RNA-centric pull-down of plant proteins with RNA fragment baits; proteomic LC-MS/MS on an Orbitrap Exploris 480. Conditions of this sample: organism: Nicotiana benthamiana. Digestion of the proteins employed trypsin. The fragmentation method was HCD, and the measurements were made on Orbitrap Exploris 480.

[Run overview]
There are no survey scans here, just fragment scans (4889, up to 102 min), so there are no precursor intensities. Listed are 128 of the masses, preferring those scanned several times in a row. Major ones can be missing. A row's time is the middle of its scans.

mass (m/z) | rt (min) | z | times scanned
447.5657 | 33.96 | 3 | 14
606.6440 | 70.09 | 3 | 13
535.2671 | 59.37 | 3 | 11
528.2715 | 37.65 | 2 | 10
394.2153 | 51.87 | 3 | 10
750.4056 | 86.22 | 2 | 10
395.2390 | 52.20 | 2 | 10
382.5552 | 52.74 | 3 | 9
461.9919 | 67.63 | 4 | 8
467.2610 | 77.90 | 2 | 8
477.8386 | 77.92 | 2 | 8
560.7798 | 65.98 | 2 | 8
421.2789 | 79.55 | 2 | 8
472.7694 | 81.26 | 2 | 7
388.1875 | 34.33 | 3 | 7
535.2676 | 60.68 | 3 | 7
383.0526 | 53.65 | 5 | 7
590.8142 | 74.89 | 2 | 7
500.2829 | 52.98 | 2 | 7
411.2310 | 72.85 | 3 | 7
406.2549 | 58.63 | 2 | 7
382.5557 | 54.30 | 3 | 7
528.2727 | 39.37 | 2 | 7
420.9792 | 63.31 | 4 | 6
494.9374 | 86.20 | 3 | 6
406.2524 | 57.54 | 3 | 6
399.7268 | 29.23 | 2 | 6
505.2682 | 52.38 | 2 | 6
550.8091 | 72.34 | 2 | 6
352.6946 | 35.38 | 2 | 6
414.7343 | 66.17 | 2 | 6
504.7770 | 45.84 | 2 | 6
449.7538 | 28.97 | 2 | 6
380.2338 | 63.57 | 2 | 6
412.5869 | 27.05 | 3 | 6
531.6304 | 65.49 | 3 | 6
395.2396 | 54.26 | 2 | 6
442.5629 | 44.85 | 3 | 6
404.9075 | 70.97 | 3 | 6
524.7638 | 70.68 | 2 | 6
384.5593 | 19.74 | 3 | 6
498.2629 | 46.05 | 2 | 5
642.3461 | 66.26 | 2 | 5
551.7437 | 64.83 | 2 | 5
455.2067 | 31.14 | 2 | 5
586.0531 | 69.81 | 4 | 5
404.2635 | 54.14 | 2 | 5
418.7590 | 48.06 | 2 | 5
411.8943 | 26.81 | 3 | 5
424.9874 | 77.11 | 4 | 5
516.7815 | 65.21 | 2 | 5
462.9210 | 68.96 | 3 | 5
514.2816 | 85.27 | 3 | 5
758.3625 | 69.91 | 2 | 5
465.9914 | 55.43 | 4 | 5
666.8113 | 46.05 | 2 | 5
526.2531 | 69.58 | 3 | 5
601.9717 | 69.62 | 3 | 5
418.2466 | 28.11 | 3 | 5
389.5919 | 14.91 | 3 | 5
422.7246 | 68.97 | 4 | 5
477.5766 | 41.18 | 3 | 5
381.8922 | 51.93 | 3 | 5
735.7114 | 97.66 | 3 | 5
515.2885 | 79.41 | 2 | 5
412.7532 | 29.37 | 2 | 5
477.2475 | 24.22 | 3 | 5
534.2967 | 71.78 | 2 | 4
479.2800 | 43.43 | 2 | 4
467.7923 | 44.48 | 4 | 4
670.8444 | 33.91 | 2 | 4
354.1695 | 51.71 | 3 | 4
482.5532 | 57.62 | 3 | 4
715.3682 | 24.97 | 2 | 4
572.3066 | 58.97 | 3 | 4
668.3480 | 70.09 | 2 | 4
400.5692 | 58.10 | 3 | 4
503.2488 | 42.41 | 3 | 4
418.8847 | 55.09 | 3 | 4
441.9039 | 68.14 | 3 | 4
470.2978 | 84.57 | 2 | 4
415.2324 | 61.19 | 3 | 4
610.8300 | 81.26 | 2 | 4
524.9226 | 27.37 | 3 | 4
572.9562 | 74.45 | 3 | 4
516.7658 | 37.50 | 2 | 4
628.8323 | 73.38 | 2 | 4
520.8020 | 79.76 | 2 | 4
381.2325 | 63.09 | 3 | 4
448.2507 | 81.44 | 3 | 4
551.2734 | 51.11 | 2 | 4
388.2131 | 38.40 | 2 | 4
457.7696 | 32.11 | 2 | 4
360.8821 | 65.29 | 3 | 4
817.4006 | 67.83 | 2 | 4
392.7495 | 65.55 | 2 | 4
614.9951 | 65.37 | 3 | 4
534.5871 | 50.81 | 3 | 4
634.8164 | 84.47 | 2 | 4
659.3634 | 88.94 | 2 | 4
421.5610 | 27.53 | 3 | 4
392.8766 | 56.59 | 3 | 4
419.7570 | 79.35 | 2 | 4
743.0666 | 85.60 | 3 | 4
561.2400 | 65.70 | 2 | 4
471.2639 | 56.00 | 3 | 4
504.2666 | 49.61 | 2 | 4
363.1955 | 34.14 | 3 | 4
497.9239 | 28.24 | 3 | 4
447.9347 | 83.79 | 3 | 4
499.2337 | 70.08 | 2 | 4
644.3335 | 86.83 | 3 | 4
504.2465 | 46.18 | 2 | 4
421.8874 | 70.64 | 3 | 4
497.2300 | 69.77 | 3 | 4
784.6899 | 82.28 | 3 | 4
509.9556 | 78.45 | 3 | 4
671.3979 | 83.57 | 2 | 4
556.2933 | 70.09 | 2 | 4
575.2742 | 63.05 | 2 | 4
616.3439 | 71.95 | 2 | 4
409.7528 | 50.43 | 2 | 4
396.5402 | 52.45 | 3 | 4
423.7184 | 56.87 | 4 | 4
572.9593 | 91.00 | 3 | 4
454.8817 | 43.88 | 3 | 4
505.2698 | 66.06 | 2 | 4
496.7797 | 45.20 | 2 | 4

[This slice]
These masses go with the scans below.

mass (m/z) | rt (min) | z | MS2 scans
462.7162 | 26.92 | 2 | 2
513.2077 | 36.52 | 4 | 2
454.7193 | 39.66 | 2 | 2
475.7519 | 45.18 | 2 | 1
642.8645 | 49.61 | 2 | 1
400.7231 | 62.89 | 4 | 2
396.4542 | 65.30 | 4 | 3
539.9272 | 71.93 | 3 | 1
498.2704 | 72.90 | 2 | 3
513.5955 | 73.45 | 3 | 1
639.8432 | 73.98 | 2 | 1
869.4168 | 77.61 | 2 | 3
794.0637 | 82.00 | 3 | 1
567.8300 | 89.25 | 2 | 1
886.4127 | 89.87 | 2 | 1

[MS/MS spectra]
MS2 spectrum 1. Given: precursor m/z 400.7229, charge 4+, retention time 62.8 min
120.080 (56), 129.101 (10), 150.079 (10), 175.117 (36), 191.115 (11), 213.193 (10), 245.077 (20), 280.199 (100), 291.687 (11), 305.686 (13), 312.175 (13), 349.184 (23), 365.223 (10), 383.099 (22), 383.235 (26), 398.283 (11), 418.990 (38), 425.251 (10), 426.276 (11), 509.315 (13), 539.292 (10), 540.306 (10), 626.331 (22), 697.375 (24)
Peptide: GRVITTQFASNIHR
Probability correct: 0.90
Alternative assignments: none
Labelled peaks: 120.080: Imm-F | 175.117: y1 | 305.686: b6-H2O++ | 312.175: y2 | 349.184: y6++ | 398.283: a4 | 425.251: y3 | 426.276: b4 | 509.315: b5-H2O | 539.292: y4 | 626.331: y5 | 697.375: y6

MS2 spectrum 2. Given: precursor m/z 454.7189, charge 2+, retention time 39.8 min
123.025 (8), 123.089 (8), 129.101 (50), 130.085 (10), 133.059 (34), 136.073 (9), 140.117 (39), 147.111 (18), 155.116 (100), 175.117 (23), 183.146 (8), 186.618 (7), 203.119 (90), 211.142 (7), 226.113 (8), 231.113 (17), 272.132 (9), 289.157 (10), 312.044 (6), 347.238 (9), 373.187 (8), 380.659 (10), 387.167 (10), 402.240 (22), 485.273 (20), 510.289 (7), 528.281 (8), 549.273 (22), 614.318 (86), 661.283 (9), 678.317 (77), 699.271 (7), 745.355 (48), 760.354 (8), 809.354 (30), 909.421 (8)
Peptide: VMEM(+15.99)LNR
Probability correct: 0.99
Alternative assignments: none
Labelled peaks: 175.117: y1 | 203.119: a2 | 231.113: b2 | 272.132: y2-NH3 | 289.157: y2 | 402.240: y3 | 485.273: y4-CH4SO | 549.273: y4 | 614.318: y5-CH4SO | 661.283: y5-NH3 | 678.317: y5 | 745.355: y6-CH4SO | 809.354: y6

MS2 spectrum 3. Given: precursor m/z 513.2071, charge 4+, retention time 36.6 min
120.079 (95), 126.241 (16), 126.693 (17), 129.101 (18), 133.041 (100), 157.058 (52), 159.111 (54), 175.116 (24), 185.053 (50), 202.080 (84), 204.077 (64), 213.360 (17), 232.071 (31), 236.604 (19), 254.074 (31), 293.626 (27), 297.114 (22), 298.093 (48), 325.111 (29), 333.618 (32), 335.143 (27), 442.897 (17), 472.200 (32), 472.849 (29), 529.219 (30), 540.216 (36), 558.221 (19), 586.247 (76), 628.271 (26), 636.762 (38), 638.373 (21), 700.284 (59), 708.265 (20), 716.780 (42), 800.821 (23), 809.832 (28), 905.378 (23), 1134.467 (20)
Peptide: SNC(+57.02)ASVC(+57.02)HTEGFNGGHC(+57.02)R
Probability correct: 0.90
Alternative assignments: none
Labelled peaks: 120.079: Imm-F | 133.041: Imm-C(cam) | 175.116: y1 | 185.053: b2-NH3 | 202.080: b2 | 236.604: y3++ | 293.626: y5++ | 335.143: y2 | 472.200: y3 | 529.219: y4 | 586.247: y5 | 700.284: y6 | 800.821: y14-NH3++ | 1134.467: y10

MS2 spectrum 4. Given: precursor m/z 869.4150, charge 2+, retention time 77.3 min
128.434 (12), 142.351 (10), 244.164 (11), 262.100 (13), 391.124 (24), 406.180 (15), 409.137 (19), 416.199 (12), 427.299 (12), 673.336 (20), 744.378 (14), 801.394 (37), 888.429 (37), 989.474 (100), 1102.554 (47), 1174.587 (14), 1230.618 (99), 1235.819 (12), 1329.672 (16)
Peptide: SSSM(+15.99)VGAITSGAGPLAC(+57.02)R
Probability correct: 0.99
Alternative assignments: none
Labelled peaks: 262.100: b3 | 391.124: b4-H2O | 406.180: y3 | 409.137: b4 | 673.336: y6 | 744.378: y7 | 801.394: y8 | 888.429: y9 | 989.474: y10 | 1102.554: y11 | 1230.618: y13 | 1329.672: y14

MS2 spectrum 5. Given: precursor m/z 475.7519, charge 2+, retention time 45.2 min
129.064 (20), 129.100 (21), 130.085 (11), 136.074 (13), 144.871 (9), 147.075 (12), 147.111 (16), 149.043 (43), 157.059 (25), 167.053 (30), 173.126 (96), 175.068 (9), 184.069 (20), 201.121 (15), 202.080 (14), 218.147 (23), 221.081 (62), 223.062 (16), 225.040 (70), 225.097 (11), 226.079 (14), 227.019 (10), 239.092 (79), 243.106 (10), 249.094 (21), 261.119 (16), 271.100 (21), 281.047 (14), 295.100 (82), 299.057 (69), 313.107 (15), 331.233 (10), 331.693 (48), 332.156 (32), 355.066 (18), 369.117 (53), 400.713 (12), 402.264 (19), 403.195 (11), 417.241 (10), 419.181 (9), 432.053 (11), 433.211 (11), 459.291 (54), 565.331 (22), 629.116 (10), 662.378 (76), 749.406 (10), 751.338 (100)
Peptide: GGSSPYAIAK
Probability correct: 0.99
Alternative assignments: none
Labelled peaks: 129.100: y1-H2O | 130.085: y1-NH3 | 136.074: Imm-Y | 147.111: y1 | 184.069: b3-H2O | 201.121: y2-NH3 | 202.080: b3 | 218.147: y2 | 271.100: b4-H2O | 331.233: y3 | 331.693: y6++ | 332.156: PYA internal | 402.264: y4 | 565.331: y5 | 662.378: y6 | 749.406: y7

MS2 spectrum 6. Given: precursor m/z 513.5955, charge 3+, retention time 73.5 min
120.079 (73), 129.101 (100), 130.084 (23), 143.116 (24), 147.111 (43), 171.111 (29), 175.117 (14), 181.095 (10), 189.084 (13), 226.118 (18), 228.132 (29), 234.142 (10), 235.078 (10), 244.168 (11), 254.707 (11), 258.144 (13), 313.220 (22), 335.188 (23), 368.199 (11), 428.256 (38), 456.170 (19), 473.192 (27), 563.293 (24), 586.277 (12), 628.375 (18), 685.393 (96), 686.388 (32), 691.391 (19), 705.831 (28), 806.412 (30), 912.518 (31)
Peptide: KGGDDLFDKLDTSK
Probability correct: 0.99
Alternative assignments: none
Labelled peaks: 120.079: Imm-F | 129.101: y1-H2O | 130.084: y1-NH3 | 147.111: y1 | 189.084: TS internal | 226.118: b3-NH3 | 234.142: y2 | 335.188: y3 | 456.170: b5-NH3 | 473.192: b5 | 563.293: y5 | 586.277: b6 | 691.391: y6 | 705.831: y13++ | 806.412: y7

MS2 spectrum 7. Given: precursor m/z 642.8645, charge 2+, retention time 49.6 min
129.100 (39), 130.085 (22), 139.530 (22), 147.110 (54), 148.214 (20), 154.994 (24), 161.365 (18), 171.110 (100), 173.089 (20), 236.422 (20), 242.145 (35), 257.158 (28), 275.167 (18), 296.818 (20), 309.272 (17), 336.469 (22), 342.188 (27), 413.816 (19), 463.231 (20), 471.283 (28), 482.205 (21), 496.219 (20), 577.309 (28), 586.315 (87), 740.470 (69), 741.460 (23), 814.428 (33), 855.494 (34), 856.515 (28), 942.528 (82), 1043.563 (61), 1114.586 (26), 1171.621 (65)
Peptide: IGATSDLRPVQK
Probability correct: 0.99
Alternative assignments: none
Labelled peaks: 129.100: y1-H2O | 130.085: y1-NH3 | 147.110: y1 | 171.110: b2 | 173.089: AT internal | 242.145: b3 | 257.158: y2-H2O | 275.167: y2 | 471.283: y4 | 577.309: y11-H2O++ | 586.315: y11++ | 740.470: y6 | 814.428: b8 | 855.494: y7 | 942.528: y8 | 1043.563: y9 | 1171.621: y11

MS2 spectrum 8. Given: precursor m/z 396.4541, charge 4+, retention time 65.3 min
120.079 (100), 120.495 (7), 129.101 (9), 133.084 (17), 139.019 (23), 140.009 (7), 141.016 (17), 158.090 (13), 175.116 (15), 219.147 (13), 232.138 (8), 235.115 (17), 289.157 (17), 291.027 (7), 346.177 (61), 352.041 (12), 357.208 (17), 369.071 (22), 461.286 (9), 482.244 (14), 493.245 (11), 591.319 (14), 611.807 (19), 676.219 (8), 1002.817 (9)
Peptide: KLDPHIEEQFGGGR
Probability correct: 0.99
Alternative assignments: none
Labelled peaks: 120.079: Imm-F | 158.090: y1-NH3 | 175.116: y1 | 232.138: y2 | 235.115: PH internal | 289.157: y3 | 346.177: y4 | 357.208: b3 | 493.245: y5 | 591.319: b5

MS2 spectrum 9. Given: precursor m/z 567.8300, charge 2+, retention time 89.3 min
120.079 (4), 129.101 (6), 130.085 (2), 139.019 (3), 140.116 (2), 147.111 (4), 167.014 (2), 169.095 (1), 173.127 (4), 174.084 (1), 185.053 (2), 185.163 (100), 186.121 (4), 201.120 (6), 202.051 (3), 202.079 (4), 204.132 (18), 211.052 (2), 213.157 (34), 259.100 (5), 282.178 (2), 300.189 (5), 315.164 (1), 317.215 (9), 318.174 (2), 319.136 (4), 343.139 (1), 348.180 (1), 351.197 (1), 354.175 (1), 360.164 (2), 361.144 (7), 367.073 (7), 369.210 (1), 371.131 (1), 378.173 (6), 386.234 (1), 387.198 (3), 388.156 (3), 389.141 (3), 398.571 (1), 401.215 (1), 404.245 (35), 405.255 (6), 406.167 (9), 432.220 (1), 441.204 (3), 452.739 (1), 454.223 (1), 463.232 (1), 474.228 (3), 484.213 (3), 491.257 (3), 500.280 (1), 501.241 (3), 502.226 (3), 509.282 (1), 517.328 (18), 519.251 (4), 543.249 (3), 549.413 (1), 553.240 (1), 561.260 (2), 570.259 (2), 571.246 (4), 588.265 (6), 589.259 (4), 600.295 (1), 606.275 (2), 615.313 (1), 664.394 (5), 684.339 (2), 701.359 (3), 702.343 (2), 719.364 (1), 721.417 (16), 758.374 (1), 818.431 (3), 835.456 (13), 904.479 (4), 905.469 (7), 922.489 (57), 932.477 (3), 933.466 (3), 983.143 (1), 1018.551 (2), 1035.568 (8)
Peptide: VLSNGFISLGK
Probability correct: 0.99
Alternative assignments: none
Labelled peaks: 120.079: Imm-F | 129.101: y1-H2O | 130.085: y1-NH3 | 147.111: y1 | 173.127: LS-CO internal | 174.084: SN-CO internal | 185.163: a2 | 186.121: y2-H2O | 201.120: LS internal | 202.079: SN internal | 204.132: y2 | 213.157: b2 | 259.100: SNG internal | 282.178: b3-H2O | 300.189: b3 | 315.164: LSN internal | 317.215: y3 | 318.174: GFI internal | 319.136: NGF internal | 386.234: y4-H2O | 404.245: y4 | 406.167: SNGF internal | 432.220: NGFI internal | 452.739: y9-H2O++ | 454.223: b5-NH3 | 509.282: y10-H2O++ | 517.328: y5 | 664.394: y6 | 721.417: y7 | 818.431: b8 | 835.456: y8 | 904.479: y9-H2O | 905.469: y9-NH3 | 922.489: y9 | 1018.551: y10-NH3 | 1035.568: y10

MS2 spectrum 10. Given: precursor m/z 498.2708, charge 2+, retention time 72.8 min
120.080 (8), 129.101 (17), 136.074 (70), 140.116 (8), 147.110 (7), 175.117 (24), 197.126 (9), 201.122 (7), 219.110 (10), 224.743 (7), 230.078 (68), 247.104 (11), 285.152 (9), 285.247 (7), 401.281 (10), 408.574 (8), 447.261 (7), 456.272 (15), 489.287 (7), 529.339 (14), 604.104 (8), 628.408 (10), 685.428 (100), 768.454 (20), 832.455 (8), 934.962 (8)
Peptide: YM(+15.99)GVQILR
Probability correct: 0.99
Alternative assignments: none
Labelled peaks: 136.074: Imm-Y | 175.117: y1 | 247.104: b2-CH4SO | 285.152: GVQ internal | 401.281: y3 | 529.339: y4 | 628.408: y5 | 685.428: y6 | 832.455: y7

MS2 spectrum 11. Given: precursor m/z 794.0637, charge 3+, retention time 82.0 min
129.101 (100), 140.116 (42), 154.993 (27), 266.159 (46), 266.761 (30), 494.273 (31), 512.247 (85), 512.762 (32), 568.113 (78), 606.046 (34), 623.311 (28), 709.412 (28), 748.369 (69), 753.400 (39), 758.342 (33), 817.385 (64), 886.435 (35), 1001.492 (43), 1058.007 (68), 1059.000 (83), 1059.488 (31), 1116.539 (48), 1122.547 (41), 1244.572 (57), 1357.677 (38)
Peptide: HKGSFETVHIQDALGHEFATR
Probability correct: 0.90
Alternative assignments: none
Labelled peaks: 266.159: b2 | 494.273: y4 | 512.247: b9++ | 623.311: y5 | 748.369: y20+++ | 817.385: y7 | 886.435: b8 | 1001.492: y9 | 1058.007: y19++ | 1116.539: y10 | 1244.572: y11 | 1357.677: y12

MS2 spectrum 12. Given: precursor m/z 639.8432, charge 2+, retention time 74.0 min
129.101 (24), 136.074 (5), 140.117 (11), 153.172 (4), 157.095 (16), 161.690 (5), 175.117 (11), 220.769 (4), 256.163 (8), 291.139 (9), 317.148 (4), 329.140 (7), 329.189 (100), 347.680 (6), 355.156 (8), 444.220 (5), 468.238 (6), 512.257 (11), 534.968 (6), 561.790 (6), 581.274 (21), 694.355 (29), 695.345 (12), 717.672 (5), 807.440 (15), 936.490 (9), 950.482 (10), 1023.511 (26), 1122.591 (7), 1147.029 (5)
Peptide: GVVSEIIHDPGR
Probability correct: 0.99
Alternative assignments: none
Labelled peaks: 129.101: a2 | 157.095: b2 | 175.117: y1 | 256.163: b3 | 329.189: y3 | 347.680: y6++ | 444.220: y4 | 512.257: y9++ | 561.790: y10++ | 581.274: y5 | 694.355: y6 | 807.440: y7 | 936.490: y8 | 950.482: b9 | 1023.511: y9 | 1122.591: y10

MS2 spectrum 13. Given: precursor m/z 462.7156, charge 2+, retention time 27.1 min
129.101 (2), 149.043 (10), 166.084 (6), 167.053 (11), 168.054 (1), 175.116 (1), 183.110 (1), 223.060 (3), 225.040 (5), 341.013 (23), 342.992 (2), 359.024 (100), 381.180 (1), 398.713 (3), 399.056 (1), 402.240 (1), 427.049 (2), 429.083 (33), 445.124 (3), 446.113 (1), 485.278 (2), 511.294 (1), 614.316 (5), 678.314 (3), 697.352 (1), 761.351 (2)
Against scan 2, this peptide measures about 15.99 Da heavier. Recurring here: scan 2's y1, y3 and y5.
Peptide: VM(+15.99)EM(+15.99)LNR
Probability correct: 0.90
Alternative assignments: none
Labelled peaks: 175.116: y1 | 402.240: y3 | 678.314: y5

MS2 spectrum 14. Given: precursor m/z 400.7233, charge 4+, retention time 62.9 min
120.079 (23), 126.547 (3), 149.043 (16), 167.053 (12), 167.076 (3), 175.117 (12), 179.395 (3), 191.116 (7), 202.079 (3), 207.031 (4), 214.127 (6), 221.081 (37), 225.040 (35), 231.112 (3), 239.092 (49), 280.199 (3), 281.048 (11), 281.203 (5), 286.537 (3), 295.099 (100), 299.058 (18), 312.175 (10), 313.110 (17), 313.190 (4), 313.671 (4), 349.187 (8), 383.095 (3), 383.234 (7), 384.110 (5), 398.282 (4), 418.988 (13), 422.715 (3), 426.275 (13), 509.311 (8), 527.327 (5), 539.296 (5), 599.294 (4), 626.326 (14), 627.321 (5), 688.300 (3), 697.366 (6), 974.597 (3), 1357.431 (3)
Same precursor as scan 1 and at about the same time. Shared peaks include that scan's b4, y1, y2, y4, y5, y6 and y6++.
Peptide: GRVITTQFASNIHR
Probability correct: 0.99
Alternative assignments: none
Labelled peaks: 120.079: Imm-F | 175.117: y1 | 214.127: b2 | 312.175: y2 | 313.190: b3 | 313.671: y5++ | 349.187: y6++ | 398.282: a4 | 422.715: y7++ | 426.275: b4 | 509.311: b5-H2O | 527.327: b5 | 539.296: y4 | 626.326: y5 | 697.366: y6

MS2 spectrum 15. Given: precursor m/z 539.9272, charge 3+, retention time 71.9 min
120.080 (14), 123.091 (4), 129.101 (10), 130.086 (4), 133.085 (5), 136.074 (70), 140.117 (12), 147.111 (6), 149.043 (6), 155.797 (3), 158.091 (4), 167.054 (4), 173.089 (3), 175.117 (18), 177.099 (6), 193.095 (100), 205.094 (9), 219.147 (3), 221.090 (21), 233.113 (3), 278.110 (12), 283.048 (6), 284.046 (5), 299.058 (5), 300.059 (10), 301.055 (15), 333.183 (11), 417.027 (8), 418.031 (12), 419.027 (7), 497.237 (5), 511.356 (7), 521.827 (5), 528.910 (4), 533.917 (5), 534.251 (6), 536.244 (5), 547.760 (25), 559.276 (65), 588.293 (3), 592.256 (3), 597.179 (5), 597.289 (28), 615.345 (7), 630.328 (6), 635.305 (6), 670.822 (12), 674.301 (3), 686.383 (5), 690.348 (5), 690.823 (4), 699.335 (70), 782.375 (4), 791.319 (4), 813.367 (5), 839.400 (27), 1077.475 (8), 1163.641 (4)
Peptide: GYGFVTYRDPESAR
Probability correct: 0.99
Alternative assignments: none
Labelled peaks: 120.080: Imm-F | 136.074: Imm-Y | 158.091: y1-NH3 | 175.117: y1 | 177.099: GF-CO internal | 193.095: a2 | 205.094: GF internal | 221.090: b2 | 278.110: b3 | 333.183: y3 | 497.237: y8++ | 533.917: p-H2O+++ | 534.251: p-NH3+++ | 536.244: TYRD internal | 547.760: y9++ | 559.276: y5 | 588.293: y10-H2O++ | 597.289: y10++ | 670.822: y11++ | 674.301: y6 | 690.823: y12-NH3++ | 699.335: y12++ | 813.367: y7-NH3 | 1077.475: y9-NH3

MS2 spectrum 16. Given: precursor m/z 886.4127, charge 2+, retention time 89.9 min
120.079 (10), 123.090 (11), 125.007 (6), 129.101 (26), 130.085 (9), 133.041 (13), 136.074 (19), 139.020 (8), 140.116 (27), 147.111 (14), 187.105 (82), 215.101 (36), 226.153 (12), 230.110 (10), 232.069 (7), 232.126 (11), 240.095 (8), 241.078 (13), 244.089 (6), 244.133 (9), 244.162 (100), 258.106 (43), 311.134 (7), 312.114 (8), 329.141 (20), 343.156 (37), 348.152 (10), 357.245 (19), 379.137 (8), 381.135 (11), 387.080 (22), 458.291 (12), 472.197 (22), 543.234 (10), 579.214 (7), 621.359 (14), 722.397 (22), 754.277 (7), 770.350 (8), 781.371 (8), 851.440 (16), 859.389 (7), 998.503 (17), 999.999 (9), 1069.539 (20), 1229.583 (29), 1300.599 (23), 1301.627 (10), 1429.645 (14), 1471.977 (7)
Peptide: DVQEAC(+57.02)AFETYTLPK
Probability correct: 0.99
Alternative assignments: none
Labelled peaks: 120.079: Imm-F | 129.101: y1-H2O | 130.085: y1-NH3 | 133.041: Imm-C(cam) | 136.074: Imm-Y | 147.111: y1 | 187.105: a2 | 215.101: b2 | 226.153: y2-H2O | 230.110: QE-CO internal | 240.095: QE-H2O internal | 244.162: y2 | 258.106: QE internal | 329.141: QEA internal | 343.156: b3 | 348.152: AFE internal | 357.245: y3 | 379.137: C(+57.02)AF internal | 458.291: y4 | 472.197: b4 | 543.234: b5 | 621.359: y5 | 722.397: y6 | 770.350: y13-H2O++ | 851.440: y7 | 998.503: y8 | 1069.539: y9 | 1229.583: y10 | 1300.599: y11 | 1429.645: y12

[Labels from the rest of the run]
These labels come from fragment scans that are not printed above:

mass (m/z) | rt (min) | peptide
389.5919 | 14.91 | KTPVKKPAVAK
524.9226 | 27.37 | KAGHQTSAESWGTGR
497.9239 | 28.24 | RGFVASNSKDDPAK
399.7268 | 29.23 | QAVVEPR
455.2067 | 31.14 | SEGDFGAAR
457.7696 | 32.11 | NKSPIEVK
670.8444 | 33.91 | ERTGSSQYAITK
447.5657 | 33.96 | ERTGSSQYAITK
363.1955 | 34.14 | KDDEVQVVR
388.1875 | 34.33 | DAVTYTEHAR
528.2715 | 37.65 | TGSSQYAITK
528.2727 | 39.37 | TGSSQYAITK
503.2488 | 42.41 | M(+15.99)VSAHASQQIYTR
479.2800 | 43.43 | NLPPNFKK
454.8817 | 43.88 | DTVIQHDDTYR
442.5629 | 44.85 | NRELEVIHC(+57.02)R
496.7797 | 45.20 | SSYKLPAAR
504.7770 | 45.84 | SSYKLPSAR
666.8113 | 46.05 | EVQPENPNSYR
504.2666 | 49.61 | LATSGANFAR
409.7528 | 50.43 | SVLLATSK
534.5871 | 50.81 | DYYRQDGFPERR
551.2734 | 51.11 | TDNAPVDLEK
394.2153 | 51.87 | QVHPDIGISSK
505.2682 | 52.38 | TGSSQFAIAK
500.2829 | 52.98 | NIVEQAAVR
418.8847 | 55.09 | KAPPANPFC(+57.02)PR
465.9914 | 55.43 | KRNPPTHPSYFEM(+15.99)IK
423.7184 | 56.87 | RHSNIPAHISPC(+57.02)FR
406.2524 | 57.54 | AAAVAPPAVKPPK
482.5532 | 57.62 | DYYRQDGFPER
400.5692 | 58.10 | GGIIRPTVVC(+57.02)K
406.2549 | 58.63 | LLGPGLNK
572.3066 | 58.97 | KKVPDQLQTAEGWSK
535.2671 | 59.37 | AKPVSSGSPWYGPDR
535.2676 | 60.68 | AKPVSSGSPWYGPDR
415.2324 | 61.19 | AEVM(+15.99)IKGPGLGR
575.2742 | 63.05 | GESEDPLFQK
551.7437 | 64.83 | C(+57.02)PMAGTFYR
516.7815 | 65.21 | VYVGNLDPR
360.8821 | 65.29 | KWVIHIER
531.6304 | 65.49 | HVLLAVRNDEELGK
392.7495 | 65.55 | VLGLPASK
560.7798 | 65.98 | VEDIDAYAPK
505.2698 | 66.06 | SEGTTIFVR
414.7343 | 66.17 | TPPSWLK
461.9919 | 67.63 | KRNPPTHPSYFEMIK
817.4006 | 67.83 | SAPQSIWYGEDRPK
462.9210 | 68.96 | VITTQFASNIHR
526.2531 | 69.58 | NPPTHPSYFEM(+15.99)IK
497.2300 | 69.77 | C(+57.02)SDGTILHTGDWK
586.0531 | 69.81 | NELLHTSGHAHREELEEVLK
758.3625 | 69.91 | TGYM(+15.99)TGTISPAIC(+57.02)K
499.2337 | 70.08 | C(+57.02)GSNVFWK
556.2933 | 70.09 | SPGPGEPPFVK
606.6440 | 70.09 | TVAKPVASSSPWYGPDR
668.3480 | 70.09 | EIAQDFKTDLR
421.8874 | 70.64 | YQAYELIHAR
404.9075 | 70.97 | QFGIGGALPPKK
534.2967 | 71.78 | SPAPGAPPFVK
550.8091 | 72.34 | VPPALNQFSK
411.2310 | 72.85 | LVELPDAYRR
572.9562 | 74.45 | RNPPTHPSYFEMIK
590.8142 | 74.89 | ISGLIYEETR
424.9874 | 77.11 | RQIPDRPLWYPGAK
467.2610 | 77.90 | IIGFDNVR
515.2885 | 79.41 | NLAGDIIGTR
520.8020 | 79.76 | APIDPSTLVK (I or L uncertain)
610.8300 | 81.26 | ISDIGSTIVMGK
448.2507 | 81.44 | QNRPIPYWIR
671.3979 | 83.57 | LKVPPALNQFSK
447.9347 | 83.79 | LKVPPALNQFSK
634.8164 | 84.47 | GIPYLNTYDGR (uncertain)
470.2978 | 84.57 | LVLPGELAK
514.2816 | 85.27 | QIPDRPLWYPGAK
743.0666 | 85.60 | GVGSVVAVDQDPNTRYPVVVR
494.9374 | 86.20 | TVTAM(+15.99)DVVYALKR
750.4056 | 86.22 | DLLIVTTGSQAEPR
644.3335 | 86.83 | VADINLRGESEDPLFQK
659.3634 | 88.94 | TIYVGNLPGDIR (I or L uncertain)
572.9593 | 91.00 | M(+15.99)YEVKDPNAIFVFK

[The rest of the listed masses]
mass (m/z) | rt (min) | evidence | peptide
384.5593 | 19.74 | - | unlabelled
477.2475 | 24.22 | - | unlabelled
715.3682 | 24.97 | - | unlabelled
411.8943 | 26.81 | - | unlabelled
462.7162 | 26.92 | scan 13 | VM(+15.99)EM(+15.99)LNR
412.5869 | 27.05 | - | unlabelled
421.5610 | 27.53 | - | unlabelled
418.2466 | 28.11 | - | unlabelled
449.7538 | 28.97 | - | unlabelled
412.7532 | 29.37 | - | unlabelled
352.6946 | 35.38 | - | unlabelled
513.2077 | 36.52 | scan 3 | SNC(+57.02)ASVC(+57.02)HTEGFNGGHC(+57.02)R
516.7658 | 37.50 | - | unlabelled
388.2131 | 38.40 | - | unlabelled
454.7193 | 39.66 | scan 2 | VMEM(+15.99)LNR
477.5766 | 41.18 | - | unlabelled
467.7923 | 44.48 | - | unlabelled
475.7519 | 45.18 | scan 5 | GGSSPYAIAK
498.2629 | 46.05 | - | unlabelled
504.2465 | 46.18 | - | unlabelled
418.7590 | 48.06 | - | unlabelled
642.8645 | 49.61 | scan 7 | IGATSDLRPVQK
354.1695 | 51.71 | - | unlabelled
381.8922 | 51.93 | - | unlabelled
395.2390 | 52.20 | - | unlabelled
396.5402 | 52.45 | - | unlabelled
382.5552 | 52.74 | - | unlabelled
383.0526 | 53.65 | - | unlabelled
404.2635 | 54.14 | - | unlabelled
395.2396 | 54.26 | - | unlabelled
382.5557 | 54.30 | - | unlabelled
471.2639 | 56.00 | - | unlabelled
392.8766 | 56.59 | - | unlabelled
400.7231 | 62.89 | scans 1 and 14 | GRVITTQFASNIHR
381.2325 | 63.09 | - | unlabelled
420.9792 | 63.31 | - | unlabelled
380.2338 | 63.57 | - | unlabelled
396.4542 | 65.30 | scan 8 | KLDPHIEEQFGGGR
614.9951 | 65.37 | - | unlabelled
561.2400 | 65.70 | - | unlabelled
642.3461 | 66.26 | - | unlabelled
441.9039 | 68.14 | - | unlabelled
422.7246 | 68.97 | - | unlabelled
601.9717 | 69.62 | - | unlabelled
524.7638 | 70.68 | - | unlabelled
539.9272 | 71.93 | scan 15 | GYGFVTYRDPESAR
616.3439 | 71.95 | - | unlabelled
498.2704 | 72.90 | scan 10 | YM(+15.99)GVQILR
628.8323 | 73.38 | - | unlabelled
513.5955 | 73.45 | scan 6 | KGGDDLFDKLDTSK
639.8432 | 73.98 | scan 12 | GVVSEIIHDPGR
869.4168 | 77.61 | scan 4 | SSSM(+15.99)VGAITSGAGPLAC(+57.02)R
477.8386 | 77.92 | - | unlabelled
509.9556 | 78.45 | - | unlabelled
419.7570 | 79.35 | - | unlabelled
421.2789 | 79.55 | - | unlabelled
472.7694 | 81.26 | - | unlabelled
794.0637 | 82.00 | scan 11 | HKGSFETVHIQDALGHEFATR
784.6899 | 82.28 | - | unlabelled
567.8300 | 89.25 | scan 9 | VLSNGFISLGK
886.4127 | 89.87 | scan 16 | DVQEAC(+57.02)AFETYTLPK
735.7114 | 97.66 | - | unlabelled